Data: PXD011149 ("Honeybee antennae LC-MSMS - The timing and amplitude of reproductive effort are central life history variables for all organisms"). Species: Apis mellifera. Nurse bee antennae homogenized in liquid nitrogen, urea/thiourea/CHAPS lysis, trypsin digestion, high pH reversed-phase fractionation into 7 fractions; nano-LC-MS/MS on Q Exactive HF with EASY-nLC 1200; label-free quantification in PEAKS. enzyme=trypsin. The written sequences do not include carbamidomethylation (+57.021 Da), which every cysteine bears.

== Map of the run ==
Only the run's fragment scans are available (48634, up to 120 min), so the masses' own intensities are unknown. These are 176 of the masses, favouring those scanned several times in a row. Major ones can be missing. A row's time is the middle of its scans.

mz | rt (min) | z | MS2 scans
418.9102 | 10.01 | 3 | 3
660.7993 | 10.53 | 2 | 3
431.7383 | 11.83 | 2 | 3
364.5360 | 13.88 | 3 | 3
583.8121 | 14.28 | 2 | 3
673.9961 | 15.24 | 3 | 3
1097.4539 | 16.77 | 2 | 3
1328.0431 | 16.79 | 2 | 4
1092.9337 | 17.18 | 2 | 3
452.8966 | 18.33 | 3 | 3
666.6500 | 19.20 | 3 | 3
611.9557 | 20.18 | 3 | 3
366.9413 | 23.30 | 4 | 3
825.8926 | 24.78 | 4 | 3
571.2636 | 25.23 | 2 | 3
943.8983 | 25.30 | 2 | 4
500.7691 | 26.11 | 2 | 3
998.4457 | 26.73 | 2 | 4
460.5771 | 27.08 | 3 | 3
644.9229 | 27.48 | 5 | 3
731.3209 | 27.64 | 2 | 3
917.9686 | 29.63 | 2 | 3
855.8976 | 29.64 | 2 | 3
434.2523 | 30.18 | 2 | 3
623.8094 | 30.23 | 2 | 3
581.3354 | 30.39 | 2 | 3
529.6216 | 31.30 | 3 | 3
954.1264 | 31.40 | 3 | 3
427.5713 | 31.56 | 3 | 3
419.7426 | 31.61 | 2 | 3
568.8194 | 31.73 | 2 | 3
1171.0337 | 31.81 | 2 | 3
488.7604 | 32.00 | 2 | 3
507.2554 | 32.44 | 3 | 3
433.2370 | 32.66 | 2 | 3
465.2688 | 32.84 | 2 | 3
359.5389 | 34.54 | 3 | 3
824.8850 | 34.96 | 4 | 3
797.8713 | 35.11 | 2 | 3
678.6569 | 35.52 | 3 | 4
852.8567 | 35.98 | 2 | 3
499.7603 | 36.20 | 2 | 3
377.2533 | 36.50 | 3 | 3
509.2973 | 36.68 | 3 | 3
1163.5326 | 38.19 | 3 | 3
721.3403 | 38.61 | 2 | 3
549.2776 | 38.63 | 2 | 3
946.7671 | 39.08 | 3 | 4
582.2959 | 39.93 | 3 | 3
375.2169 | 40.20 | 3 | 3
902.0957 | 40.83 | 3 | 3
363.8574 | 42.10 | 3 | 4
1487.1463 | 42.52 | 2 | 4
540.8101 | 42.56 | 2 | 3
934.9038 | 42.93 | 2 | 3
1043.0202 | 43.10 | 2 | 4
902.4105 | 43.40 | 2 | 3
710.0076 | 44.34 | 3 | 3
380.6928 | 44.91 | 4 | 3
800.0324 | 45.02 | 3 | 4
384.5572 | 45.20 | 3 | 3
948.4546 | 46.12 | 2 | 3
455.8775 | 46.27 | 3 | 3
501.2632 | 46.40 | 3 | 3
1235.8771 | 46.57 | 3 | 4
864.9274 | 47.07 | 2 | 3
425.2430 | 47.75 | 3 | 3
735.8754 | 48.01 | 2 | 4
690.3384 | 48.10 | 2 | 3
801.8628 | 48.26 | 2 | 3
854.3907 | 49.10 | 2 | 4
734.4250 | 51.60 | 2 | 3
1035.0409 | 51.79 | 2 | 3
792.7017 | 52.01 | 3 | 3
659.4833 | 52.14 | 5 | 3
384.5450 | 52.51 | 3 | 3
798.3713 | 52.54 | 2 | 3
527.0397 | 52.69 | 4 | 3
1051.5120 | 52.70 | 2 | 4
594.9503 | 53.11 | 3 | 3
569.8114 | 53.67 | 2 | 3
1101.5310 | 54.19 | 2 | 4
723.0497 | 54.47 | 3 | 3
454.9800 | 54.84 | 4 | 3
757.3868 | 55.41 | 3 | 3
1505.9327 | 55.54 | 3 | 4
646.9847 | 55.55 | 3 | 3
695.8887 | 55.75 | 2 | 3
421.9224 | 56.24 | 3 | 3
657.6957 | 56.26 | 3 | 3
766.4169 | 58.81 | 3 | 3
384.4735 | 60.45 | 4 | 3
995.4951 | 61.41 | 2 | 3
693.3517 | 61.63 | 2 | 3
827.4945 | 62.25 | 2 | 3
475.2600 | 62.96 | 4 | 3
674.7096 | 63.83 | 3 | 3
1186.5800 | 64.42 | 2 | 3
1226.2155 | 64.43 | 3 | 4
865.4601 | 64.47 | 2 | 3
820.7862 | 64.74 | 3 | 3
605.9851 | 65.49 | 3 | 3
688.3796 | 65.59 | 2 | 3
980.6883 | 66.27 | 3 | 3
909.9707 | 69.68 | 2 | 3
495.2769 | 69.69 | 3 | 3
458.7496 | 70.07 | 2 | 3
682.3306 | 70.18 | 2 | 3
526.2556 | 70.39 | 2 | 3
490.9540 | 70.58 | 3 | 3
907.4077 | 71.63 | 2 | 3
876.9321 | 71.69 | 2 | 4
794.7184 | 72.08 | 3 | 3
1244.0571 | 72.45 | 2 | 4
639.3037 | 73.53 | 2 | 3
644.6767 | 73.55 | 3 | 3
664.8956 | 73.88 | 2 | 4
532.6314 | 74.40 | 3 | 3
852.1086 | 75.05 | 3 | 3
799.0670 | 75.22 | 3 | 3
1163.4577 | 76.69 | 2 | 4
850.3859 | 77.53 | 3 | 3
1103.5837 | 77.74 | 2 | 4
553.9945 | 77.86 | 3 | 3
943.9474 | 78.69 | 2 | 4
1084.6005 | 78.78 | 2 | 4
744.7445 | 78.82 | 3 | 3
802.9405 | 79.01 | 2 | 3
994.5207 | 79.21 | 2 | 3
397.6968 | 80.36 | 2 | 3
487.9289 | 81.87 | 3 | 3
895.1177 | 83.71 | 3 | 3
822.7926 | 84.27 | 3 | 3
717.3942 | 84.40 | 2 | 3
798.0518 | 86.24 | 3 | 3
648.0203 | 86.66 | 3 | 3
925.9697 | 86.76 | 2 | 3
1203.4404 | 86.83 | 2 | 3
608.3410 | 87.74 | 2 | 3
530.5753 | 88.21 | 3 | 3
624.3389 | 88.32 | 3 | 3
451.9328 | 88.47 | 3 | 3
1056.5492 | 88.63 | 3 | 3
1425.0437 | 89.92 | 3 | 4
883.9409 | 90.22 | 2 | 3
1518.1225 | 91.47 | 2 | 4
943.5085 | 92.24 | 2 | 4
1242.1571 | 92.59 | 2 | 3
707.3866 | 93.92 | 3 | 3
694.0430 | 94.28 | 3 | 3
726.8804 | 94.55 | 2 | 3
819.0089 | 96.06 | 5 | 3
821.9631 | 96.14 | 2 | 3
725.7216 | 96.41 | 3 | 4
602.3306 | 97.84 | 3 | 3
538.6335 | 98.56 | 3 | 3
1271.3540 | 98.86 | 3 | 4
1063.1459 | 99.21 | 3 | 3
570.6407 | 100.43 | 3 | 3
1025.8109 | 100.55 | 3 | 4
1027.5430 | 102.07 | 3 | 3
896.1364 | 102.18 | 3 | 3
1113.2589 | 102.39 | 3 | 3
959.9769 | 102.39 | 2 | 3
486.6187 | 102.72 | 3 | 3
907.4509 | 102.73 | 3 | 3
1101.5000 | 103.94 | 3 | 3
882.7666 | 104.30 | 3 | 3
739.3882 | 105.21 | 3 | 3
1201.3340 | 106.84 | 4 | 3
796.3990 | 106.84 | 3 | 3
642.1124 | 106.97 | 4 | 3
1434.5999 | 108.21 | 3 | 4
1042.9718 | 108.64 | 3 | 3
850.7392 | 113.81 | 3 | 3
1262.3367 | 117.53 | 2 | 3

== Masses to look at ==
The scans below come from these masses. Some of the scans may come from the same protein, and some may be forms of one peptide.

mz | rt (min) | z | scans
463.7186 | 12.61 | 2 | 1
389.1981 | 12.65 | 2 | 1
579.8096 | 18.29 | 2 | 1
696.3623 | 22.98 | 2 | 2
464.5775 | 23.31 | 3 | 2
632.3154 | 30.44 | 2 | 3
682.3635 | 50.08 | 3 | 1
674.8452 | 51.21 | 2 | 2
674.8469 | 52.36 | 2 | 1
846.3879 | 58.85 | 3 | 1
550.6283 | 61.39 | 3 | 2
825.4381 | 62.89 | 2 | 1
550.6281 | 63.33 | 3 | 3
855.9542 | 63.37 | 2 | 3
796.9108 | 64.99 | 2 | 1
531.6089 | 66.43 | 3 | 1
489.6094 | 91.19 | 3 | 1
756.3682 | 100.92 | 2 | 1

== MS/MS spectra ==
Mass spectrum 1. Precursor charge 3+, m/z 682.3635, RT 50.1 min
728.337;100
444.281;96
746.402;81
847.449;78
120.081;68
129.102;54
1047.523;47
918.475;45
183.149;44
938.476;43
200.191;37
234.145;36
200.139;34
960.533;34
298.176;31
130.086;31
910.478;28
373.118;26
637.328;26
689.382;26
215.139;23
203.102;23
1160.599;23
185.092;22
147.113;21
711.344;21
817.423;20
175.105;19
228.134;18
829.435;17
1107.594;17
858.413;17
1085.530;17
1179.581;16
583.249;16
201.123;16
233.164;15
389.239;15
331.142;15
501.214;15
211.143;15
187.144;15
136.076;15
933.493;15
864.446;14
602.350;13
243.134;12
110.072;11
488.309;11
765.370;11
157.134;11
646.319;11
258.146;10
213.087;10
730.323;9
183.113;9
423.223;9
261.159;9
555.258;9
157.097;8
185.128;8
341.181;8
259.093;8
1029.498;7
Suggested sequence: NLKPDCPIFLTGSGTPISK
ID confidence: confident
Fragment assignments:
728.337;100 b6
444.281;96 y4
746.402;81 y8
847.449;78 y9
120.081;68 immonium F
129.102;54 y1-H2O
1047.523;47 ?
918.475;45 ?
183.149;44 internal PI-CO
938.476;43 b8
200.191;37 ?
234.145;36 y2
200.139;34 a2
960.533;34 y10
298.176;31 internal PIS
130.086;31 y1-NH3
910.478;28 a8
373.118;26 internal PDC
637.328;26 ?
689.382;26 y7
215.139;23 internal LT
203.102;23 ?
1160.599;23 ?
185.092;22 internal PD-CO
147.113;21 y1
711.344;21 ?
817.423;20 ?
175.105;19 ?
228.134;18 b2
829.435;17 y9-H2O
1107.594;17 y11
858.413;17 ?
1085.530;17 ?
1179.581;16 ?
583.249;16 internal PDCPI
201.123;16 internal IS
233.164;15 internal IF-CO
389.239;15 ?
331.142;15 ?
501.214;15 internal KPDC
211.143;15 internal PI
187.144;15 internal LT-CO
136.076;15 ?
933.493;15 ?
864.446;14 ?
602.350;13 y6
243.134;12 ?
110.072;11 ?
488.309;11 ?
765.370;11 ?
157.134;11 ?
646.319;11 ?
258.146;10 ?
213.087;10 internal PD
730.323;9 internal PDCPIF
183.113;9 internal IS-H2O
423.223;9 ?
261.159;9 internal IF
555.258;9 ?
157.097;8 ?
185.128;8 ?
341.181;8 internal KPD
259.093;8 ?
1029.498;7 ?

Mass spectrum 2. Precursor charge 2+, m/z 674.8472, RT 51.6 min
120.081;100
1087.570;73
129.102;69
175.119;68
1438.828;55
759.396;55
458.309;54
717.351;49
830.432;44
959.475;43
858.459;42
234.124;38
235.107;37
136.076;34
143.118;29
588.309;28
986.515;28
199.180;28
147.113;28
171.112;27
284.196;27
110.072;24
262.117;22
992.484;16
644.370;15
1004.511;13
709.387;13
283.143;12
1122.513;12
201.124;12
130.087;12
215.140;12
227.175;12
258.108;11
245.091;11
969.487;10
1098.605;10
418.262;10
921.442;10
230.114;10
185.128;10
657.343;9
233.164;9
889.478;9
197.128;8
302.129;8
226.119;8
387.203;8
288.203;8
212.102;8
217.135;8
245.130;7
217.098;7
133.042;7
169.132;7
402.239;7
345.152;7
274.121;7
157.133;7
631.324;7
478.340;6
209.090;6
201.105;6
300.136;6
Suggested sequence: NFTQVDADLGLR
ID confidence: confident
Fragment assignments:
120.081;100 immonium F
1087.570;73 y10
129.102;69 ?
175.119;68 y1
1438.828;55 ?
759.396;55 y7
458.309;54 y4
717.351;49 ?
830.432;44 ?
959.475;43 ?
858.459;42 y8
234.124;38 a2
235.107;37 ?
136.076;34 ?
143.118;29 ?
588.309;28 ?
986.515;28 y9
199.180;28 ?
147.113;28 ?
171.112;27 ?
284.196;27 internal LGL
110.072;24 ?
262.117;22 b2
992.484;16 ?
644.370;15 y6
1004.511;13 ?
709.387;13 ?
283.143;12 ?
1122.513;12 ?
201.124;12 ?
130.087;12 ?
215.140;12 ?
227.175;12 ?
258.108;11 ?
245.091;11 b2-NH3
969.487;10 y9-NH3
1098.605;10 ?
418.262;10 ?
921.442;10 ?
230.114;10 ?
185.128;10 ?
657.343;9 ?
233.164;9 ?
889.478;9 ?
197.128;8 ?
302.129;8 ?
226.119;8 ?
387.203;8 ?
288.203;8 y2
212.102;8 ?
217.135;8 ?
245.130;7 ?
217.098;7 ?
133.042;7 ?
169.132;7 ?
402.239;7 ?
345.152;7 b3-H2O
274.121;7 ?
157.133;7 ?
631.324;7 ?
478.340;6 ?
209.090;6 ?
201.105;6 ?
300.136;6 ?

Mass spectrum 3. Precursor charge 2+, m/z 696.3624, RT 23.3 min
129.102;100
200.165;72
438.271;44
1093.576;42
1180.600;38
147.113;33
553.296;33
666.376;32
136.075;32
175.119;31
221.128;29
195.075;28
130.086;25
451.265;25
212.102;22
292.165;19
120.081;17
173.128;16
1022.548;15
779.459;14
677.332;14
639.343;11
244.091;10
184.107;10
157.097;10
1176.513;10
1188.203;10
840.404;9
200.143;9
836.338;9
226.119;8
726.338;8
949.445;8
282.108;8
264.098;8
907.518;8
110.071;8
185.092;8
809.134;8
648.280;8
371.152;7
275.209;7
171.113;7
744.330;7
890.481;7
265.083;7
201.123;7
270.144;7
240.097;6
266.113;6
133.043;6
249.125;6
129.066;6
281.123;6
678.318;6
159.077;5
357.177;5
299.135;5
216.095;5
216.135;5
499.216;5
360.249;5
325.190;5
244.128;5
Suggested sequence: NPSADQLIDYKK
ID confidence: confident
Fragment assignments:
129.102;100 y1-H2O
200.165;72 ?
438.271;44 y3
1093.576;42 y9
1180.600;38 y10
147.113;33 y1
553.296;33 y4
666.376;32 y5
136.075;32 immonium Y
175.119;31 ?
221.128;29 ?
195.075;28 b2-NH3
130.086;25 y1-NH3
451.265;25 ?
212.102;22 b2
292.165;19 internal YK
120.081;17 ?
173.128;16 ?
1022.548;15 y8
779.459;14 y6
677.332;14 ?
639.343;11 y11^2
244.091;10 internal DQ
184.107;10 a2
157.097;10 internal PS-CO
1176.513;10 ?
1188.203;10 ?
840.404;9 ?
200.143;9 ?
836.338;9 ?
226.119;8 ?
726.338;8 b7
949.445;8 ?
282.108;8 b3-NH3
264.098;8 ?
907.518;8 y7
110.071;8 ?
185.092;8 internal PS
809.134;8 ?
648.280;8 ?
371.152;7 internal PSAD
275.209;7 y2
171.113;7 ?
744.330;7 ?
890.481;7 y7-NH3
265.083;7 ?
201.123;7 ?
270.144;7 ?
240.097;6 ?
266.113;6 ?
133.043;6 ?
249.125;6 ?
129.066;6 ?
281.123;6 b3-H2O
678.318;6 ?
159.077;5 internal SA
357.177;5 internal DQL
299.135;5 b3
216.095;5 internal DQ-CO
216.135;5 ?
499.216;5 internal PSADQ
360.249;5 ?
325.190;5 ?
244.128;5 ?

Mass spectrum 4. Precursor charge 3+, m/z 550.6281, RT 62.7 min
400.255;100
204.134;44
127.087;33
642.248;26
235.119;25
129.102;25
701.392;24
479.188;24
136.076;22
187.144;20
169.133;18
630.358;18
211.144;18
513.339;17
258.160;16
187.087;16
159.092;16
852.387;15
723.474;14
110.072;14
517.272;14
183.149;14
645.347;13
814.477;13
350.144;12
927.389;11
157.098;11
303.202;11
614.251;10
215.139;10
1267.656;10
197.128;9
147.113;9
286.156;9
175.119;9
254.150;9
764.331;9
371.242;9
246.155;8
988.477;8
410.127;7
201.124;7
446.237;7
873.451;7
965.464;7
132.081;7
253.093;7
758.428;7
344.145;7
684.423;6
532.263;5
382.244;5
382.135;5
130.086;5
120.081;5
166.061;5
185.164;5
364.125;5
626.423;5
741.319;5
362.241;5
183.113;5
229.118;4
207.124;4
Suggested sequence: VWPHDEYPLIPVGK
ID confidence: confident
Fragment assignments:
400.255;100 y4
204.134;44 y2
127.087;33 ?
642.248;26 internal PHDEY
235.119;25 ?
129.102;25 y1-H2O
701.392;24 ?
479.188;24 internal PHDE
136.076;22 immonium Y
187.144;20 ?
169.133;18 ?
630.358;18 ?
211.144;18 ?
513.339;17 y5
258.160;16 a2
187.087;16 ?
159.092;16 immonium W
852.387;15 ?
723.474;14 y7
110.072;14 immonium H
517.272;14 ?
183.149;14 ?
645.347;13 ?
814.477;13 ?
350.144;12 internal PHD
927.389;11 b7
157.098;11 ?
303.202;11 y3
614.251;10 ?
215.139;10 ?
1267.656;10 y11
197.128;9 ?
147.113;9 y1
286.156;9 b2
175.119;9 ?
254.150;9 internal PVG
764.331;9 b6
371.242;9 ?
246.155;8 ?
988.477;8 ?
410.127;7 ?
201.124;7 ?
446.237;7 ?
873.451;7 ?
965.464;7 ?
132.081;7 ?
253.093;7 ?
758.428;7 ?
344.145;7 ?
684.423;6 ?
532.263;5 ?
382.244;5 y4-H2O
382.135;5 internal HDE
130.086;5 y1-NH3
120.081;5 ?
166.061;5 ?
185.164;5 ?
364.125;5 internal HDE-H2O
626.423;5 y6
741.319;5 ?
362.241;5 y7^2
183.113;5 ?
229.118;4 ?
207.124;4 ?

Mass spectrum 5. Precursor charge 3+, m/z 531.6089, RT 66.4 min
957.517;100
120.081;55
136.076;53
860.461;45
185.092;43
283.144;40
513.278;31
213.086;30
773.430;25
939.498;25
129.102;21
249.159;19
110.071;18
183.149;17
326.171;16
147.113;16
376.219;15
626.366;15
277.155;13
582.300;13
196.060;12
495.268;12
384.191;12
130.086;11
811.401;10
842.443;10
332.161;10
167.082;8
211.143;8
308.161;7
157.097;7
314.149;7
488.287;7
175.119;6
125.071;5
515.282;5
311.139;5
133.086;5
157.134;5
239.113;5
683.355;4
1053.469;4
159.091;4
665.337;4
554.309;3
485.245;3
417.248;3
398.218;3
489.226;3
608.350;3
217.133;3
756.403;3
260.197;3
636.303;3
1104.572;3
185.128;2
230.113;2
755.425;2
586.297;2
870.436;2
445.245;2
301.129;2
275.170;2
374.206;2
Suggested sequence: DPIYFPSFIHTQK
ID confidence: confident
Fragment assignments:
957.517;100 y8
120.081;55 immonium F
136.076;53 immonium Y
860.461;45 y7
185.092;43 a2
283.144;40 internal YF-CO
513.278;31 y4
213.086;30 b2
773.430;25 y6
939.498;25 y8-H2O
129.102;21 y1-H2O
249.159;19 internal IY-CO
110.071;18 immonium H
183.149;17 internal PI-CO
326.171;16 b3
147.113;16 y1
376.219;15 y3
626.366;15 y5
277.155;13 internal IY
582.300;13 internal PSFIH
196.060;12 ?
495.268;12 y4-H2O
384.191;12 ?
130.086;11 y1-NH3
811.401;10 ?
842.443;10 y7-H2O
332.161;10 internal FPS
167.082;8 ?
211.143;8 internal PI
308.161;7 b3-H2O
157.097;7 ?
314.149;7 internal FPS-H2O
488.287;7 ?
175.119;6 ?
125.071;5 ?
515.282;5 ?
311.139;5 internal YF
133.086;5 ?
157.134;5 ?
239.113;5 internal HT
683.355;4 internal PSFIHT
1053.469;4 ?
159.091;4 ?
665.337;4 ?
554.309;3 ?
485.245;3 ?
417.248;3 ?
398.218;3 internal FIH
489.226;3 ?
608.350;3 y5-H2O
217.133;3 ?
756.403;3 y6-NH3
260.197;3 ?
636.303;3 b5
1104.572;3 y9
185.128;2 ?
230.113;2 internal TQ
755.425;2 y6-H2O
586.297;2 ?
870.436;2 ?
445.245;2 internal PSFI
301.129;2 ?
275.170;2 y2
374.206;2 internal PIY

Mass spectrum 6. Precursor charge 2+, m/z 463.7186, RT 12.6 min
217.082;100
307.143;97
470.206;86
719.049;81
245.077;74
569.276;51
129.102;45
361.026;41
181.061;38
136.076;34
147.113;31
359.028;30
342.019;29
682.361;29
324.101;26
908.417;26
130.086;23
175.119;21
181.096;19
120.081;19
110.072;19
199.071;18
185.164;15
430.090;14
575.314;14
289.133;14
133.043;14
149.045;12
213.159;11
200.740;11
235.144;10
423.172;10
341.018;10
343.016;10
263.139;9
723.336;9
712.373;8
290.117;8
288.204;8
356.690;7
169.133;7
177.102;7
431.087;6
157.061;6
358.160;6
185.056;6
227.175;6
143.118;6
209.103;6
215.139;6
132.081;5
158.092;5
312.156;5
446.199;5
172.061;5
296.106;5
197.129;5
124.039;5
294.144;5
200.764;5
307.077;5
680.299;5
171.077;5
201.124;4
Suggested sequence: DEIVYCK
ID confidence: confident
Fragment assignments:
217.082;100 a2
307.143;97 y2
470.206;86 y3
719.049;81 ?
245.077;74 b2
569.276;51 y4
129.102;45 y1-H2O
361.026;41 ?
181.061;38 ?
136.076;34 immonium Y
147.113;31 y1
359.028;30 ?
342.019;29 ?
682.361;29 y5
324.101;26 internal YC
908.417;26 ?
130.086;23 y1-NH3
175.119;21 ?
181.096;19 ?
120.081;19 ?
110.072;19 ?
199.071;18 ?
185.164;15 internal IV-CO
430.090;14 ?
575.314;14 ?
289.133;14 y2-H2O
133.043;14 immonium C(cam)
149.045;12 ?
213.159;11 internal IV
200.740;11 ?
235.144;10 internal VY-CO
423.172;10 internal VYC
341.018;10 ?
343.016;10 ?
263.139;9 internal VY
723.336;9 ?
712.373;8 ?
290.117;8 y2-NH3
288.204;8 ?
356.690;7 ?
169.133;7 ?
177.102;7 ?
431.087;6 ?
157.061;6 ?
358.160;6 b3
185.056;6 ?
227.175;6 ?
143.118;6 ?
209.103;6 ?
215.139;6 ?
132.081;5 ?
158.092;5 ?
312.156;5 ?
446.199;5 ?
172.061;5 ?
296.106;5 internal YC-CO
197.129;5 ?
124.039;5 ?
294.144;5 ?
200.764;5 ?
307.077;5 ?
680.299;5 ?
171.077;5 ?
201.124;4 ?

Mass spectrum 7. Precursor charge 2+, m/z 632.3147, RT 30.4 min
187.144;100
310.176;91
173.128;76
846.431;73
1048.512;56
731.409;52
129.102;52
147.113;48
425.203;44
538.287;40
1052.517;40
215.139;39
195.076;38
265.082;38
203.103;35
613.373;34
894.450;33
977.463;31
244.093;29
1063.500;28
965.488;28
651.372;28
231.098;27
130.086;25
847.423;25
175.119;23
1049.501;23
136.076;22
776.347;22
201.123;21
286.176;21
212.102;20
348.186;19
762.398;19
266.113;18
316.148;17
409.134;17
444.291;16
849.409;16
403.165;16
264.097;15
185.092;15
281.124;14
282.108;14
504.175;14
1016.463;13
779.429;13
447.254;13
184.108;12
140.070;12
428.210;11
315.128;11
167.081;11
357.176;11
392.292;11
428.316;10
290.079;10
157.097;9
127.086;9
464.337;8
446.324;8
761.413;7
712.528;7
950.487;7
Against scan 3, the neutral mass is about 128.10 Da lighter. Shared peaks include scan 3's b2 and y1. Shifted by that mass: scan 3's y3 to 310.176 (y2 here), y4 to 425.203 (y3 here), y5 to 538.287 (y4 here), y6 to 651.372 (y5 here), y7 to 779.429 (y6 here).
Suggested sequence: NPSADQLIDYK
ID confidence: confident
Fragment assignments:
187.144;100 ?
310.176;91 y2
173.128;76 ?
846.431;73 ?
1048.512;56 ?
731.409;52 ?
129.102;52 y1-H2O
147.113;48 y1
425.203;44 y3
538.287;40 y4
1052.517;40 y9
215.139;39 ?
195.076;38 b2-NH3
265.082;38 ?
203.103;35 ?
613.373;34 ?
894.450;33 y7
977.463;31 ?
244.093;29 ?
1063.500;28 ?
965.488;28 y8
651.372;28 y5
231.098;27 ?
130.086;25 y1-NH3
847.423;25 ?
175.119;23 ?
1049.501;23 ?
136.076;22 immonium Y
776.347;22 ?
201.123;21 ?
286.176;21 ?
212.102;20 b2
348.186;19 ?
762.398;19 y6-NH3
266.113;18 ?
316.148;17 ?
409.134;17 ?
444.291;16 ?
849.409;16 ?
403.165;16 ?
264.097;15 ?
185.092;15 ?
281.124;14 b3-H2O
282.108;14 b3-NH3
504.175;14 ?
1016.463;13 ?
779.429;13 y6
447.254;13 ?
184.108;12 a2
140.070;12 ?
428.210;11 internal ADQL
315.128;11 internal ADQ
167.081;11 ?
357.176;11 internal DQL
392.292;11 ?
428.316;10 ?
290.079;10 ?
157.097;9 ?
127.086;9 ?
464.337;8 ?
446.324;8 ?
761.413;7 y6-H2O
712.528;7 ?
950.487;7 ?

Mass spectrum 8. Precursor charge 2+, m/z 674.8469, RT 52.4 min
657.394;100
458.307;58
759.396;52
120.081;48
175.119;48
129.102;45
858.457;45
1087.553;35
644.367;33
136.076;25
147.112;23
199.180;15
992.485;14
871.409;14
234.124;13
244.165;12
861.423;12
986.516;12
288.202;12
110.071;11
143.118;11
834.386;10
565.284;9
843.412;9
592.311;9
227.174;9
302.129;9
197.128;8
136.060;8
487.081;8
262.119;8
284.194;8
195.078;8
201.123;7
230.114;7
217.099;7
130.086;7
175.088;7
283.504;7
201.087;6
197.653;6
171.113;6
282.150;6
The same precursor as scan 2. Shared peaks include scan 2's y1, y2, y4, y6, y7, y8, y9 and y10.
Suggested sequence: NFTQVDADLGLR
ID confidence: confident
Fragment assignments:
657.394;100 ?
458.307;58 y4
759.396;52 y7
120.081;48 immonium F
175.119;48 y1
129.102;45 ?
858.457;45 y8
1087.553;35 y10
644.367;33 y6
136.076;25 ?
147.112;23 ?
199.180;15 ?
992.485;14 ?
871.409;14 ?
234.124;13 a2
244.165;12 ?
861.423;12 ?
986.516;12 y9
288.202;12 y2
110.071;11 ?
143.118;11 internal LG-CO
834.386;10 ?
565.284;9 ?
843.412;9 ?
592.311;9 ?
227.174;9 ?
302.129;9 ?
197.128;8 ?
136.060;8 ?
487.081;8 ?
262.119;8 b2
284.194;8 internal LGL
195.078;8 ?
201.123;7 ?
230.114;7 internal TQ
217.099;7 ?
130.086;7 ?
175.088;7 ?
283.504;7 ?
201.087;6 ?
197.653;6 ?
171.113;6 internal LG
282.150;6 ?

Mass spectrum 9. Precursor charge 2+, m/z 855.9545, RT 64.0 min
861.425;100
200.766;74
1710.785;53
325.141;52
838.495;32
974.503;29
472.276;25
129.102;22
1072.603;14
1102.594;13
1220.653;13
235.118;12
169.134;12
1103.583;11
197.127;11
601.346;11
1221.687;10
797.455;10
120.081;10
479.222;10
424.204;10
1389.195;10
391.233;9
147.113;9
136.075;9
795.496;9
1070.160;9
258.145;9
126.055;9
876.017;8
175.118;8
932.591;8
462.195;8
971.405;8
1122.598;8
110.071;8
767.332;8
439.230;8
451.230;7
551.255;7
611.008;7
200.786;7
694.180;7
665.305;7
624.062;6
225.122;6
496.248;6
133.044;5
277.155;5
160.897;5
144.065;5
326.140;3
Suggested sequence: LGPNNLQLPVNCPFK
ID confidence: confident
Fragment assignments:
861.425;100 y7
200.766;74 ?
1710.785;53 ?
325.141;52 ?
838.495;32 ?
974.503;29 y8
472.276;25 ?
129.102;22 y1-H2O
1072.603;14 ?
1102.594;13 ?
1220.653;13 ?
235.118;12 ?
169.134;12 ?
1103.583;11 ?
197.127;11 ?
601.346;11 ?
1221.687;10 ?
797.455;10 ?
120.081;10 immonium F
479.222;10 b5-NH3
424.204;10 ?
1389.195;10 ?
391.233;9 y3
147.113;9 y1
136.075;9 ?
795.496;9 ?
1070.160;9 ?
258.145;9 ?
126.055;9 ?
876.017;8 ?
175.118;8 ?
932.591;8 ?
462.195;8 ?
971.405;8 ?
1122.598;8 ?
110.071;8 ?
767.332;8 ?
439.230;8 internal PNNL
451.230;7 ?
551.255;7 y4
611.008;7 ?
200.786;7 ?
694.180;7 ?
665.305;7 y5
624.062;6 ?
225.122;6 ?
496.248;6 b5
133.044;5 immonium C(cam)
277.155;5 y2-NH3
160.897;5 ?
144.065;5 ?
326.140;3 ?

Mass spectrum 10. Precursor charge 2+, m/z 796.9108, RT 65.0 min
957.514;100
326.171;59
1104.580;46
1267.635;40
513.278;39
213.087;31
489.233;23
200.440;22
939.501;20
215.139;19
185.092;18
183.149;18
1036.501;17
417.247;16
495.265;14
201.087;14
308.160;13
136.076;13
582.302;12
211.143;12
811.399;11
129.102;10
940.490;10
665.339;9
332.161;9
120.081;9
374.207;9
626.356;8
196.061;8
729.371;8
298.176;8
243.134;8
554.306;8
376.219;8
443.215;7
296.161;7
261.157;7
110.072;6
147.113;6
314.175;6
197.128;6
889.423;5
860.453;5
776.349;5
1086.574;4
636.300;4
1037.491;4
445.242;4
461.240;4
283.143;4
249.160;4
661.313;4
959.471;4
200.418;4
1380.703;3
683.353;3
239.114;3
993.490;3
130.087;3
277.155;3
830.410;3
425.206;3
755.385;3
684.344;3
Same neutral mass as scan 5, in a different charge state. The peaks in common include that scan's b5, y1, y3, y4, y5, y7, y8 and y9.
Suggested sequence: DPIYFPSFIHTQK
ID confidence: confident
Fragment assignments:
957.514;100 y8
326.171;59 b3
1104.580;46 y9
1267.635;40 y10
513.278;39 y4
213.087;31 b2
489.233;23 b4
200.440;22 ?
939.501;20 y8-H2O
215.139;19 ?
185.092;18 a2
183.149;18 internal PI-CO
1036.501;17 ?
417.247;16 ?
495.265;14 y4-H2O
201.087;14 ?
308.160;13 b3-H2O
136.076;13 immonium Y
582.302;12 internal PSFIH
211.143;12 internal PI
811.399;11 ?
129.102;10 y1-H2O
940.490;10 y8-NH3
665.339;9 ?
332.161;9 internal FPS
120.081;9 immonium F
374.207;9 internal PIY
626.356;8 y5
196.061;8 ?
729.371;8 ?
298.176;8 a3
243.134;8 ?
554.306;8 ?
376.219;8 y3
443.215;7 ?
296.161;7 ?
261.157;7 internal FI
110.072;6 immonium H
147.113;6 y1
314.175;6 ?
197.128;6 ?
889.423;5 ?
860.453;5 y7
776.349;5 ?
1086.574;4 y9-H2O
636.300;4 b5
1037.491;4 ?
445.242;4 internal PSFI
461.240;4 a4
283.143;4 ?
249.160;4 internal IY-CO
661.313;4 ?
959.471;4 ?
200.418;4 ?
1380.703;3 ?
683.353;3 internal PSFIHT
239.114;3 internal HT
993.490;3 ?
130.087;3 y1-NH3
277.155;3 internal IY
830.410;3 ?
425.206;3 ?
755.385;3 ?
684.344;3 ?

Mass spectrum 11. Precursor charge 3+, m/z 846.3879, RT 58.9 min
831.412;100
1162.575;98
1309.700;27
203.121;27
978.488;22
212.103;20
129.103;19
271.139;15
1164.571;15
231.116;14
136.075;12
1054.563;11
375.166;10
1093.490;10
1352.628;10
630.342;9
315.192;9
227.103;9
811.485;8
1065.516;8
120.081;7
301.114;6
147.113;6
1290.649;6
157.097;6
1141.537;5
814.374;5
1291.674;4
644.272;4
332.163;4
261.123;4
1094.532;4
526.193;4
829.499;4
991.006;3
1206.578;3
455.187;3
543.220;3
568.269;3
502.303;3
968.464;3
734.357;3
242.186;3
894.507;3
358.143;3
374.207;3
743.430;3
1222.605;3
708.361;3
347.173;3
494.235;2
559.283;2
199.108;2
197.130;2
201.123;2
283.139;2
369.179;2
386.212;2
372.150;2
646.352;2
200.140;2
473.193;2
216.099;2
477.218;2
Suggested sequence: DGQATINNQN[+0.9840]GAPNYFPNSFGGPR
ID confidence: possible
Alternatives: DGQATINN[+0.9840]QNGAPNYFPNSFGGPR (unlikely); DGQATIN[+0.9840]NQNGAPNYFPNSFGGPR (unlikely)
Fragment assignments, taking the likeliest candidate:
831.412;100 y8
1162.575;98 ?
1309.700;27 ?
203.121;27 ?
978.488;22 y9
212.103;20 internal GGP
129.103;19 ?
271.139;15 ?
1164.571;15 ?
231.116;14 ?
136.075;12 immonium Y
1054.563;11 ?
375.166;10 internal PNY
1093.490;10 ?
1352.628;10 y12
630.342;9 ?
315.192;9 ?
227.103;9 ?
811.485;8 ?
1065.516;8 ?
120.081;7 immonium F
301.114;6 b3
147.113;6 ?
1290.649;6 ?
157.097;6 ?
1141.537;5 y10
814.374;5 b8
1291.674;4 ?
644.272;4 ?
332.163;4 ?
261.123;4 ?
1094.532;4 ?
526.193;4 ?
829.499;4 ?
991.006;3 ?
1206.578;3 ?
455.187;3 b5-H2O
543.220;3 ?
568.269;3 b6-H2O
502.303;3 ?
968.464;3 ?
734.357;3 y7
242.186;3 ?
894.507;3 ?
358.143;3 ?
374.207;3 ?
743.430;3 ?
1222.605;3 ?
708.361;3 ?
347.173;3 ?
494.235;2 ?
559.283;2 ?
199.108;2 ?
197.130;2 ?
201.123;2 ?
283.139;2 internal APN
369.179;2 ?
386.212;2 y4
372.150;2 b4
646.352;2 ?
200.140;2 ?
473.193;2 b5
216.099;2 ?
477.218;2 ?

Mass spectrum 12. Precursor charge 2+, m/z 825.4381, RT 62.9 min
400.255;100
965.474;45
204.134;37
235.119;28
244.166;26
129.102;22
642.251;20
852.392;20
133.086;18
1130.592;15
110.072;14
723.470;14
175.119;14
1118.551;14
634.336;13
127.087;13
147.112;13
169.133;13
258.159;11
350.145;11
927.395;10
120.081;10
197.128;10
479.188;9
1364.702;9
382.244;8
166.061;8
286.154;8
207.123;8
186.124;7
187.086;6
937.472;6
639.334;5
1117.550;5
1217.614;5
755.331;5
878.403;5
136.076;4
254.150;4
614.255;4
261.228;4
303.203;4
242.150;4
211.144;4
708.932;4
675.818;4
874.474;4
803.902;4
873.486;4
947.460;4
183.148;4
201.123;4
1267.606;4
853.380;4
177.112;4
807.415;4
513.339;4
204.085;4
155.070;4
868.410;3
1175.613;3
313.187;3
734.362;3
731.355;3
The same neutral mass as scan 4, at another charge and at about the same time. Shared peaks include scan 4's b2, b7, y1, y2, y3, y4, y5 and y7.
Suggested sequence: VWPHDEYPLIPVGK
ID confidence: confident
Fragment assignments:
400.255;100 y4
965.474;45 ?
204.134;37 y2
235.119;28 ?
244.166;26 ?
129.102;22 y1-H2O
642.251;20 internal PHDEY
852.392;20 ?
133.086;18 ?
1130.592;15 y10
110.072;14 immonium H
723.470;14 y7
175.119;14 ?
1118.551;14 ?
634.336;13 y11^2
127.087;13 ?
147.112;13 y1
169.133;13 ?
258.159;11 a2
350.145;11 internal PHD
927.395;10 b7
120.081;10 ?
197.128;10 ?
479.188;9 internal PHDE
1364.702;9 y12
382.244;8 y4-H2O
166.061;8 ?
286.154;8 b2
207.123;8 ?
186.124;7 y2-H2O
187.086;6 ?
937.472;6 ?
639.334;5 ?
1117.550;5 ?
1217.614;5 ?
755.331;5 ?
878.403;5 ?
136.076;4 immonium Y
254.150;4 internal PVG
614.255;4 ?
261.228;4 ?
303.203;4 y3
242.150;4 ?
211.144;4 ?
708.932;4 ?
675.818;4 ?
874.474;4 ?
803.902;4 ?
873.486;4 ?
947.460;4 ?
183.148;4 ?
201.123;4 ?
1267.606;4 ?
853.380;4 ?
177.112;4 ?
807.415;4 ?
513.339;4 y5
204.085;4 ?
155.070;4 ?
868.410;3 ?
1175.613;3 ?
313.187;3 ?
734.362;3 ?
731.355;3 ?

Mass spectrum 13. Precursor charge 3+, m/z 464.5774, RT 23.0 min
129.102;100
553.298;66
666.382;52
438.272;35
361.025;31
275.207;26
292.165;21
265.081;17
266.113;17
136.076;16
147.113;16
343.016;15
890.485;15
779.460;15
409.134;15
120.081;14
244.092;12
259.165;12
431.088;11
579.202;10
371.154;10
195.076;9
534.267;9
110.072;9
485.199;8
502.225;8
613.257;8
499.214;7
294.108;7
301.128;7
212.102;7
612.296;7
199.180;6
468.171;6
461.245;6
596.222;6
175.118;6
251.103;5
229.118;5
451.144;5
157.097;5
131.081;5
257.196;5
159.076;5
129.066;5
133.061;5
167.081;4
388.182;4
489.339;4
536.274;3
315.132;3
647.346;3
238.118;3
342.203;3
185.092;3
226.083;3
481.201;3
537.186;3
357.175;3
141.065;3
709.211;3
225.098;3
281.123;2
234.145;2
Same neutral mass as scan 3, in a different charge state and at about the same time. Recurring here: scan 3's b2, y1, y2, y3, y4, y5 and y6.
Suggested sequence: NPSADQLIDYKK
ID confidence: confident
Fragment assignments:
129.102;100 y1-H2O
553.298;66 y4
666.382;52 y5
438.272;35 y3
361.025;31 ?
275.207;26 y2
292.165;21 ?
265.081;17 ?
266.113;17 ?
136.076;16 immonium Y
147.113;16 y1
343.016;15 ?
890.485;15 ?
779.460;15 y6
409.134;15 ?
120.081;14 ?
244.092;12 ?
259.165;12 ?
431.088;11 ?
579.202;10 ?
371.154;10 internal PSAD
195.076;9 b2-NH3
534.267;9 ?
110.072;9 ?
485.199;8 b5
502.225;8 ?
613.257;8 b6
499.214;7 internal PSADQ
294.108;7 ?
301.128;7 ?
212.102;7 b2
612.296;7 internal PSADQL
199.180;6 ?
468.171;6 b5-NH3
461.245;6 ?
596.222;6 ?
175.118;6 ?
251.103;5 ?
229.118;5 ?
451.144;5 ?
157.097;5 ?
131.081;5 ?
257.196;5 y2-H2O
159.076;5 ?
129.066;5 ?
133.061;5 ?
167.081;4 ?
388.182;4 ?
489.339;4 ?
536.274;3 y4-NH3
315.132;3 internal ADQ
647.346;3 ?
238.118;3 ?
342.203;3 internal LID
185.092;3 ?
226.083;3 ?
481.201;3 ?
537.186;3 ?
357.175;3 internal DQL
141.065;3 ?
709.211;3 ?
225.098;3 ?
281.123;2 b3-H2O
234.145;2 ?

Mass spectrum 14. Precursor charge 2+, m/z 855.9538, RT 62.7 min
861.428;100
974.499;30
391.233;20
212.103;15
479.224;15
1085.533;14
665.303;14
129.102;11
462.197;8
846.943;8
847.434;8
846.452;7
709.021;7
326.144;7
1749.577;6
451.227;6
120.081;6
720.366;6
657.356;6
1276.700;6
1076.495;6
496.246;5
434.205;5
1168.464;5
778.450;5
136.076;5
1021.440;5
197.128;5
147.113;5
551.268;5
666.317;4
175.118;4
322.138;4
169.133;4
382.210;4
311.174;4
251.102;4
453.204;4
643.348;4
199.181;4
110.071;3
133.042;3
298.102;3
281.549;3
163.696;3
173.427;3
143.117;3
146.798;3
The same precursor as scan 9. Recurring here: that scan's b5, y1, y3, y4, y5, y7 and y8.
Suggested sequence: LGPNNLQLPVNCPFK
ID confidence: confident
Fragment assignments:
861.428;100 y7
974.499;30 y8
391.233;20 y3
212.103;15 internal PN
479.224;15 b5-NH3
1085.533;14 y9-NH3
665.303;14 y5
129.102;11 y1-H2O
462.197;8 ?
846.943;8 p-H2O^2
847.434;8 p-NH3^2
846.452;7 ?
709.021;7 ?
326.144;7 internal PNN
1749.577;6 ?
451.227;6 ?
120.081;6 immonium F
720.366;6 b7-NH3
657.356;6 ?
1276.700;6 ?
1076.495;6 ?
496.246;5 b5
434.205;5 ?
1168.464;5 ?
778.450;5 ?
136.076;5 ?
1021.440;5 ?
197.128;5 internal PV
147.113;5 y1
551.268;5 y4
666.317;4 ?
175.118;4 ?
322.138;4 ?
169.133;4 internal PV-CO
382.210;4 b4
311.174;4 ?
251.102;4 ?
453.204;4 ?
643.348;4 ?
199.181;4 ?
110.071;3 ?
133.042;3 immonium C(cam)
298.102;3 ?
281.549;3 ?
163.696;3 ?
173.427;3 ?
143.117;3 a2
146.798;3 ?

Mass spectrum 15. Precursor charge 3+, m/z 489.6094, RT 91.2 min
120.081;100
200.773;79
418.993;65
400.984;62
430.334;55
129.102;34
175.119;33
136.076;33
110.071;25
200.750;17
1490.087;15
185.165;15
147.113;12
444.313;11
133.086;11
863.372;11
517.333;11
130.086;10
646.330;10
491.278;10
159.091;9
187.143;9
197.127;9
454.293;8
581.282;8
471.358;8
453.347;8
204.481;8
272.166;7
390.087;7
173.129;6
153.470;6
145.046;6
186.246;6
Suggested sequence: unassigned

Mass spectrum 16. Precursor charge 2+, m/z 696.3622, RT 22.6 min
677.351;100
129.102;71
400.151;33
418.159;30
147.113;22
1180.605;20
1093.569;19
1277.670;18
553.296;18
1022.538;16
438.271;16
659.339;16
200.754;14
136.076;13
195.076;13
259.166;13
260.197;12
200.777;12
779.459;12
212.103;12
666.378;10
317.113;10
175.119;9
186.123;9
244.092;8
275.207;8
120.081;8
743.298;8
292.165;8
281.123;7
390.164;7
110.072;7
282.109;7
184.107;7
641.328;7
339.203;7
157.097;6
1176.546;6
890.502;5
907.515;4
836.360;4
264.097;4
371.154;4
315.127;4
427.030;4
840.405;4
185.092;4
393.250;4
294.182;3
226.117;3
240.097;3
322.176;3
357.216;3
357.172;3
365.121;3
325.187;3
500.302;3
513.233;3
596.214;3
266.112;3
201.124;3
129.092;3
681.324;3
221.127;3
Same precursor as scan 3. Recurring here: that scan's y3, y4, y5, y6, y7, y8, y9 and y10.
Suggested sequence: NPSADQLIDYKK
ID confidence: confident
Fragment assignments:
677.351;100 ?
129.102;71 y1-H2O
400.151;33 ?
418.159;30 ?
147.113;22 y1
1180.605;20 y10
1093.569;19 y9
1277.670;18 y11
553.296;18 y4
1022.538;16 y8
438.271;16 y3
659.339;16 ?
200.754;14 ?
136.076;13 immonium Y
195.076;13 b2-NH3
259.166;13 ?
260.197;12 ?
200.777;12 ?
779.459;12 y6
212.103;12 b2
666.378;10 y5
317.113;10 ?
175.119;9 ?
186.123;9 ?
244.092;8 ?
275.207;8 y2
120.081;8 ?
743.298;8 ?
292.165;8 ?
281.123;7 b3-H2O
390.164;7 ?
110.072;7 ?
282.109;7 b3-NH3
184.107;7 a2
641.328;7 ?
339.203;7 ?
157.097;6 ?
1176.546;6 ?
890.502;5 y7-NH3
907.515;4 y7
836.360;4 ?
264.097;4 ?
371.154;4 internal PSAD
315.127;4 internal ADQ
427.030;4 ?
840.405;4 ?
185.092;4 ?
393.250;4 ?
294.182;3 ?
226.117;3 ?
240.097;3 ?
322.176;3 ?
357.216;3 ?
357.172;3 internal DQL
365.121;3 ?
325.187;3 ?
500.302;3 ?
513.233;3 ?
596.214;3 ?
266.112;3 ?
201.124;3 ?
129.092;3 ?
681.324;3 ?
221.127;3 ?

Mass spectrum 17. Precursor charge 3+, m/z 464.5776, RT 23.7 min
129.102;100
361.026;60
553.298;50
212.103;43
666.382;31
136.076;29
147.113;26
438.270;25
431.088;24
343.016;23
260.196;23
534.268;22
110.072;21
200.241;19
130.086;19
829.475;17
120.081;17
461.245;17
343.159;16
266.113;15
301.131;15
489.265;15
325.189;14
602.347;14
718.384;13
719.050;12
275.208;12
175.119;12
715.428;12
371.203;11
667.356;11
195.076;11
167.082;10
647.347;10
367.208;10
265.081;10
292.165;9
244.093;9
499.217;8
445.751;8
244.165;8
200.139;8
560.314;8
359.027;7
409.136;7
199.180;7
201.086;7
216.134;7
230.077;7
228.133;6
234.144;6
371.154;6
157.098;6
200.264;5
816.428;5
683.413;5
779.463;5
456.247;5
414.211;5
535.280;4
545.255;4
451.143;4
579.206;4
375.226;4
The same precursor as scan 13. The peaks in common include scan 13's b2, y1, y2, y3, y4, y5 and y6.
Suggested sequence: NPSADQLIDYKK
ID confidence: confident
Fragment assignments:
129.102;100 y1-H2O
361.026;60 ?
553.298;50 y4
212.103;43 b2
666.382;31 y5
136.076;29 immonium Y
147.113;26 y1
438.270;25 y3
431.088;24 ?
343.016;23 ?
260.196;23 ?
534.268;22 ?
110.072;21 ?
200.241;19 ?
130.086;19 y1-NH3
829.475;17 ?
120.081;17 ?
461.245;17 ?
343.159;16 ?
266.113;15 ?
301.131;15 ?
489.265;15 ?
325.189;14 ?
602.347;14 ?
718.384;13 ?
719.050;12 ?
275.208;12 y2
175.119;12 ?
715.428;12 ?
371.203;11 ?
667.356;11 ?
195.076;11 b2-NH3
167.082;10 ?
647.347;10 ?
367.208;10 ?
265.081;10 ?
292.165;9 ?
244.093;9 ?
499.217;8 internal PSADQ
445.751;8 y7-NH3^2
244.165;8 ?
200.139;8 ?
560.314;8 ?
359.027;7 ?
409.136;7 ?
199.180;7 ?
201.086;7 ?
216.134;7 ?
230.077;7 ?
228.133;6 ?
234.144;6 ?
371.154;6 internal PSAD
157.098;6 ?
200.264;5 ?
816.428;5 ?
683.413;5 ?
779.463;5 y6
456.247;5 ?
414.211;5 ?
535.280;4 ?
545.255;4 ?
451.143;4 ?
579.206;4 ?
375.226;4 ?

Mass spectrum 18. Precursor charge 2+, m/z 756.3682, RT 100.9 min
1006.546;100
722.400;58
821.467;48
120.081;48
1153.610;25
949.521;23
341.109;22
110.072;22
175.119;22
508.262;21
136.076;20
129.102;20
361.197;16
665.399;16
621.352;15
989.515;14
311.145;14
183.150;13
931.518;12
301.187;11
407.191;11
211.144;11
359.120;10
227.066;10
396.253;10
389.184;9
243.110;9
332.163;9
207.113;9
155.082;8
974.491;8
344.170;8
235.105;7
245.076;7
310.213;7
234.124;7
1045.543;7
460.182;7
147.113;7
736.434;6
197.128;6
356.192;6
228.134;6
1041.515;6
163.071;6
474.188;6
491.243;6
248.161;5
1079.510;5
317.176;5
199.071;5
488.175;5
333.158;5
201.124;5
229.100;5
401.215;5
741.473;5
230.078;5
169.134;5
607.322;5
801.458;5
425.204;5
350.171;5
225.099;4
Suggested sequence: EDNFGQVTLFWR
ID confidence: confident
Fragment assignments:
1006.546;100 y8
722.400;58 y5
821.467;48 y6
120.081;48 immonium F
1153.610;25 y9
949.521;23 y7
341.109;22 b3-H2O
110.072;22 ?
175.119;22 y1
508.262;21 y3
136.076;20 ?
129.102;20 ?
361.197;16 y2
665.399;16 ?
621.352;15 y4
989.515;14 y8-NH3
311.145;14 ?
183.150;13 ?
931.518;12 y7-H2O
301.187;11 ?
407.191;11 ?
211.144;11 ?
359.120;10 b3
227.066;10 b2-H2O
396.253;10 ?
389.184;9 ?
243.110;9 ?
332.163;9 ?
207.113;9 ?
155.082;8 ?
974.491;8 ?
344.170;8 y2-NH3
235.105;7 ?
245.076;7 b2
310.213;7 ?
234.124;7 ?
1045.543;7 ?
460.182;7 ?
147.113;7 ?
736.434;6 ?
197.128;6 ?
356.192;6 ?
228.134;6 internal QV
1041.515;6 ?
163.071;6 ?
474.188;6 ?
491.243;6 y3-NH3
248.161;5 ?
1079.510;5 ?
317.176;5 ?
199.071;5 ?
488.175;5 b4-H2O
333.158;5 internal FGQ
201.124;5 internal VT
229.100;5 ?
401.215;5 ?
741.473;5 ?
230.078;5 internal DN
169.134;5 ?
607.322;5 ?
801.458;5 ?
425.204;5 ?
350.171;5 ?
225.099;4 ?

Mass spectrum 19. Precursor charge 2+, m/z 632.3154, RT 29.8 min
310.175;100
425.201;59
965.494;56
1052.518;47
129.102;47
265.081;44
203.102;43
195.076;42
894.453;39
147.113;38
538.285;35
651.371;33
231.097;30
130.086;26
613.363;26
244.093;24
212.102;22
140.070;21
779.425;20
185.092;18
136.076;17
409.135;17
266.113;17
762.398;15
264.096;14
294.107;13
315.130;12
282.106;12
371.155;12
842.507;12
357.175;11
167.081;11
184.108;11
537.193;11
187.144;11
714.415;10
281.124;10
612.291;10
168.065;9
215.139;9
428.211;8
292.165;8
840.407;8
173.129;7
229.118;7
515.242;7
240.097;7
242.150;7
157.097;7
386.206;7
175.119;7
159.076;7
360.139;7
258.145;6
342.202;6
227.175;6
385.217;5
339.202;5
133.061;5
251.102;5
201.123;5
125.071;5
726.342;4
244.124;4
Same precursor as scan 7. The peaks in common include scan 7's y2, y3, y4, y5, y6, y7, y8 and y9.
Suggested sequence: NPSADQLIDYK
ID confidence: confident
Fragment assignments:
310.175;100 y2
425.201;59 y3
965.494;56 y8
1052.518;47 y9
129.102;47 y1-H2O
265.081;44 ?
203.102;43 ?
195.076;42 b2-NH3
894.453;39 y7
147.113;38 y1
538.285;35 y4
651.371;33 y5
231.097;30 ?
130.086;26 y1-NH3
613.363;26 ?
244.093;24 internal DQ
212.102;22 b2
140.070;21 ?
779.425;20 y6
185.092;18 internal PS
136.076;17 immonium Y
409.135;17 ?
266.113;17 ?
762.398;15 y6-NH3
264.096;14 ?
294.107;13 ?
315.130;12 internal ADQ
282.106;12 b3-NH3
371.155;12 internal PSAD
842.507;12 ?
357.175;11 internal DQL
167.081;11 internal PS-H2O
184.108;11 a2
537.193;11 ?
187.144;11 ?
714.415;10 ?
281.124;10 b3-H2O
612.291;10 ?
168.065;9 ?
215.139;9 ?
428.211;8 internal ADQL
292.165;8 y2-H2O
840.407;8 ?
173.129;7 ?
229.118;7 internal ID
515.242;7 ?
240.097;7 ?
242.150;7 internal QL
157.097;7 internal PS-CO
386.206;7 ?
175.119;7 ?
159.076;7 internal SA
360.139;7 ?
258.145;6 ?
342.202;6 internal LID
227.175;6 internal LI
385.217;5 ?
339.202;5 ?
133.061;5 ?
251.102;5 ?
201.123;5 internal ID-CO
125.071;5 ?
726.342;4 b7
244.124;4 ?

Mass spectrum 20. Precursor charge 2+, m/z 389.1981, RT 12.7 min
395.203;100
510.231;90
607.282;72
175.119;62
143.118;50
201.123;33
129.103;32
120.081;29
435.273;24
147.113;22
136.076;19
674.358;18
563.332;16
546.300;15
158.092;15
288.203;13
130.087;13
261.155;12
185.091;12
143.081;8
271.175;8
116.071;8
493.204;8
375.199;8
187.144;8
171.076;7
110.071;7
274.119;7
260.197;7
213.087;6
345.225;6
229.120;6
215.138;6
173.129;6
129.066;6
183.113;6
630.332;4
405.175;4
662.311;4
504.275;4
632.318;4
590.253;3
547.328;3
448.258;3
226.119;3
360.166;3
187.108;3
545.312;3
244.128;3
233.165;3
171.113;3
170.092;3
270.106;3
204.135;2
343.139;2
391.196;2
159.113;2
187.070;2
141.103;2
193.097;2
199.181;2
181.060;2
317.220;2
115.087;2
Suggested sequence: GIPDGYR
ID confidence: probable
Fragment assignments:
395.203;100 y3
510.231;90 y4
607.282;72 y5
175.119;62 y1
143.118;50 a2
201.123;33 ?
129.103;32 ?
120.081;29 ?
435.273;24 ?
147.113;22 ?
136.076;19 immonium Y
674.358;18 ?
563.332;16 ?
546.300;15 ?
158.092;15 y1-NH3
288.203;13 ?
130.087;13 ?
261.155;12 ?
185.091;12 internal PD-CO
143.081;8 ?
271.175;8 ?
116.071;8 ?
493.204;8 y4-NH3
375.199;8 ?
187.144;8 ?
171.076;7 ?
110.071;7 ?
274.119;7 ?
260.197;7 ?
213.087;6 internal PD
345.225;6 ?
229.120;6 ?
215.138;6 ?
173.129;6 ?
129.066;6 ?
183.113;6 ?
630.332;4 ?
405.175;4 ?
662.311;4 ?
504.275;4 ?
632.318;4 ?
590.253;3 y5-NH3
547.328;3 ?
448.258;3 ?
226.119;3 ?
360.166;3 ?
187.108;3 ?
545.312;3 ?
244.128;3 ?
233.165;3 ?
171.113;3 b2
170.092;3 ?
270.106;3 internal PDG
204.135;2 ?
343.139;2 ?
391.196;2 ?
159.113;2 ?
187.070;2 ?
141.103;2 ?
193.097;2 ?
199.181;2 ?
181.060;2 ?
317.220;2 ?
115.087;2 ?

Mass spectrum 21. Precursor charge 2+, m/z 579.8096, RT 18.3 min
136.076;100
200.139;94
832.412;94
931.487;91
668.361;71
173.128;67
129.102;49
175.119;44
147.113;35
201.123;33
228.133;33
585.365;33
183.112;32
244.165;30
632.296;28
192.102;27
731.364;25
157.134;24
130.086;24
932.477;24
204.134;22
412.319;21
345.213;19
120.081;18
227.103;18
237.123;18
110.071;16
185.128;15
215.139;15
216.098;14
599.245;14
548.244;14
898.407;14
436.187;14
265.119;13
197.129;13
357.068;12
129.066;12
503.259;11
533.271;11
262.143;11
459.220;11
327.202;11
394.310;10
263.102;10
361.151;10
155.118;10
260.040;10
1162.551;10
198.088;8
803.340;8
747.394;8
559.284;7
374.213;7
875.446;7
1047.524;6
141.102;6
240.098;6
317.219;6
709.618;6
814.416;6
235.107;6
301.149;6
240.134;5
Suggested sequence: NIVTVEEAQR
ID confidence: confident
Fragment assignments:
136.076;100 ?
200.139;94 a2
832.412;94 y7
931.487;91 y8
668.361;71 ?
173.128;67 ?
129.102;49 ?
175.119;44 y1
147.113;35 ?
201.123;33 ?
228.133;33 b2
585.365;33 ?
183.112;32 ?
244.165;30 ?
632.296;28 y5
192.102;27 ?
731.364;25 y6
157.134;24 ?
130.086;24 ?
932.477;24 ?
204.134;22 ?
412.319;21 ?
345.213;19 ?
120.081;18 ?
227.103;18 ?
237.123;18 ?
110.071;16 ?
185.128;15 ?
215.139;15 ?
216.098;14 ?
599.245;14 ?
548.244;14 ?
898.407;14 ?
436.187;14 ?
265.119;13 ?
197.129;13 ?
357.068;12 ?
129.066;12 ?
503.259;11 y4
533.271;11 ?
262.143;11 ?
459.220;11 ?
327.202;11 b3
394.310;10 ?
263.102;10 ?
361.151;10 ?
155.118;10 ?
260.040;10 ?
1162.551;10 ?
198.088;8 ?
803.340;8 ?
747.394;8 ?
559.284;7 ?
374.213;7 y3
875.446;7 ?
1047.524;6 ?
141.102;6 ?
240.098;6 ?
317.219;6 ?
709.618;6 ?
814.416;6 ?
235.107;6 ?
301.149;6 ?
240.134;5 ?

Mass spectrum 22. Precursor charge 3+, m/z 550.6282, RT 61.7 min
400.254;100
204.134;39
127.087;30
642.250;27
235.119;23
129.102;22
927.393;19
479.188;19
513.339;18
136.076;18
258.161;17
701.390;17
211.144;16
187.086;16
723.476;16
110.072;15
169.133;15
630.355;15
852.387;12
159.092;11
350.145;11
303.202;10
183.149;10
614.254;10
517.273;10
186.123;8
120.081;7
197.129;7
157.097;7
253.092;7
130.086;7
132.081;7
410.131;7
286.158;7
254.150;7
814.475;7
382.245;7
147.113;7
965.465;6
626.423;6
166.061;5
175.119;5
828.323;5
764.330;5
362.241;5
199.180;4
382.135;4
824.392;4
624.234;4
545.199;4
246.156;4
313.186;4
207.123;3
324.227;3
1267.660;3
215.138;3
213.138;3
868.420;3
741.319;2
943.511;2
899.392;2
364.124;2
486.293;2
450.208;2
The same precursor as scan 4. Recurring here: scan 4's y2, y3, y4, y5, y6, y7, y7^2 and y11.
Suggested sequence: VWPHDEYPLIPVGK
ID confidence: confident
Fragment assignments:
400.254;100 y4
204.134;39 y2
127.087;30 ?
642.250;27 internal PHDEY
235.119;23 internal PH
129.102;22 y1-H2O
927.393;19 b7
479.188;19 internal PHDE
513.339;18 y5
136.076;18 immonium Y
258.161;17 a2
701.390;17 ?
211.144;16 internal PL
187.086;16 ?
723.476;16 y7
110.072;15 immonium H
169.133;15 internal PV-CO
630.355;15 ?
852.387;12 ?
159.092;11 immonium W
350.145;11 internal PHD
303.202;10 y3
183.149;10 internal PL-CO
614.254;10 ?
517.273;10 ?
186.123;8 y2-H2O
120.081;7 ?
197.129;7 internal PV
157.097;7 internal VG
253.092;7 internal HD
130.086;7 y1-NH3
132.081;7 ?
410.131;7 ?
286.158;7 b2
254.150;7 internal PVG
814.475;7 ?
382.245;7 y4-H2O
147.113;7 y1
965.465;6 ?
626.423;6 y6
166.061;5 ?
175.119;5 ?
828.323;5 ?
764.330;5 b6
362.241;5 y7^2
199.180;4 ?
382.135;4 internal HDE
824.392;4 ?
624.234;4 ?
545.199;4 internal HDEY
246.156;4 ?
313.186;4 ?
207.123;3 internal PH-CO
324.227;3 internal PLI
1267.660;3 y11
215.138;3 ?
213.138;3 ?
868.420;3 ?
741.319;2 ?
943.511;2 ?
899.392;2 ?
364.124;2 internal HDE-H2O
486.293;2 ?
450.208;2 ?

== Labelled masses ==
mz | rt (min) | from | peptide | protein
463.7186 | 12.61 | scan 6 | DEIVYCK | Cat
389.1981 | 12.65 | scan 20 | GIPDGYR | Cat
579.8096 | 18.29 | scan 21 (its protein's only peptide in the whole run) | NIVTVEEAQR | Transmembrane GTPase Marf isoform X1 (A0A7M7IUB9) (rests on one peptide)
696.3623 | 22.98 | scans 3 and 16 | NPSADQLIDYKK | Cat
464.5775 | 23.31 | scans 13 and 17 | NPSADQLIDYKK | Cat
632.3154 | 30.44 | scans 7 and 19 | NPSADQLIDYK | Cat
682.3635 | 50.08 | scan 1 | NLKPDCPIFLTGSGTPISK | Cat
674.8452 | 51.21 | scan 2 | NFTQVDADLGLR | Cat
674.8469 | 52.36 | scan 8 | NFTQVDADLGLR | Cat
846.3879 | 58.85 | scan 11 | DGQATINNQN[+0.9840]GAPNYFPNSFGGPR (uncertain) | Cat
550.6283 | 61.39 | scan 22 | VWPHDEYPLIPVGK | Cat
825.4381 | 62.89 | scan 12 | VWPHDEYPLIPVGK | Cat
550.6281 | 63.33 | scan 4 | VWPHDEYPLIPVGK | Cat
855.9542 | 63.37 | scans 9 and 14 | LGPNNLQLPVNCPFK | Cat
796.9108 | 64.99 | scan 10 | DPIYFPSFIHTQK | Cat
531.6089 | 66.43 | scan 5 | DPIYFPSFIHTQK | Cat
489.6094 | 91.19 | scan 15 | unassigned | -
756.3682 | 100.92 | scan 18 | EDNFGQVTLFWR | Cat

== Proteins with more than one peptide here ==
- Scans 1, 2, 3, 4, 5, 6, 7, 8, 9, 10, 11, 12, 13, 14, 16, 17, 18, 19, 20 and 22: 11 peptides of Catalase (Cat, A0A7M7L745). These scans cover residues 91-121, 240-252, 287-293, 310-316, 385-398, 449-463, 473-496, 521-532 and 565-576 of its 597 residues.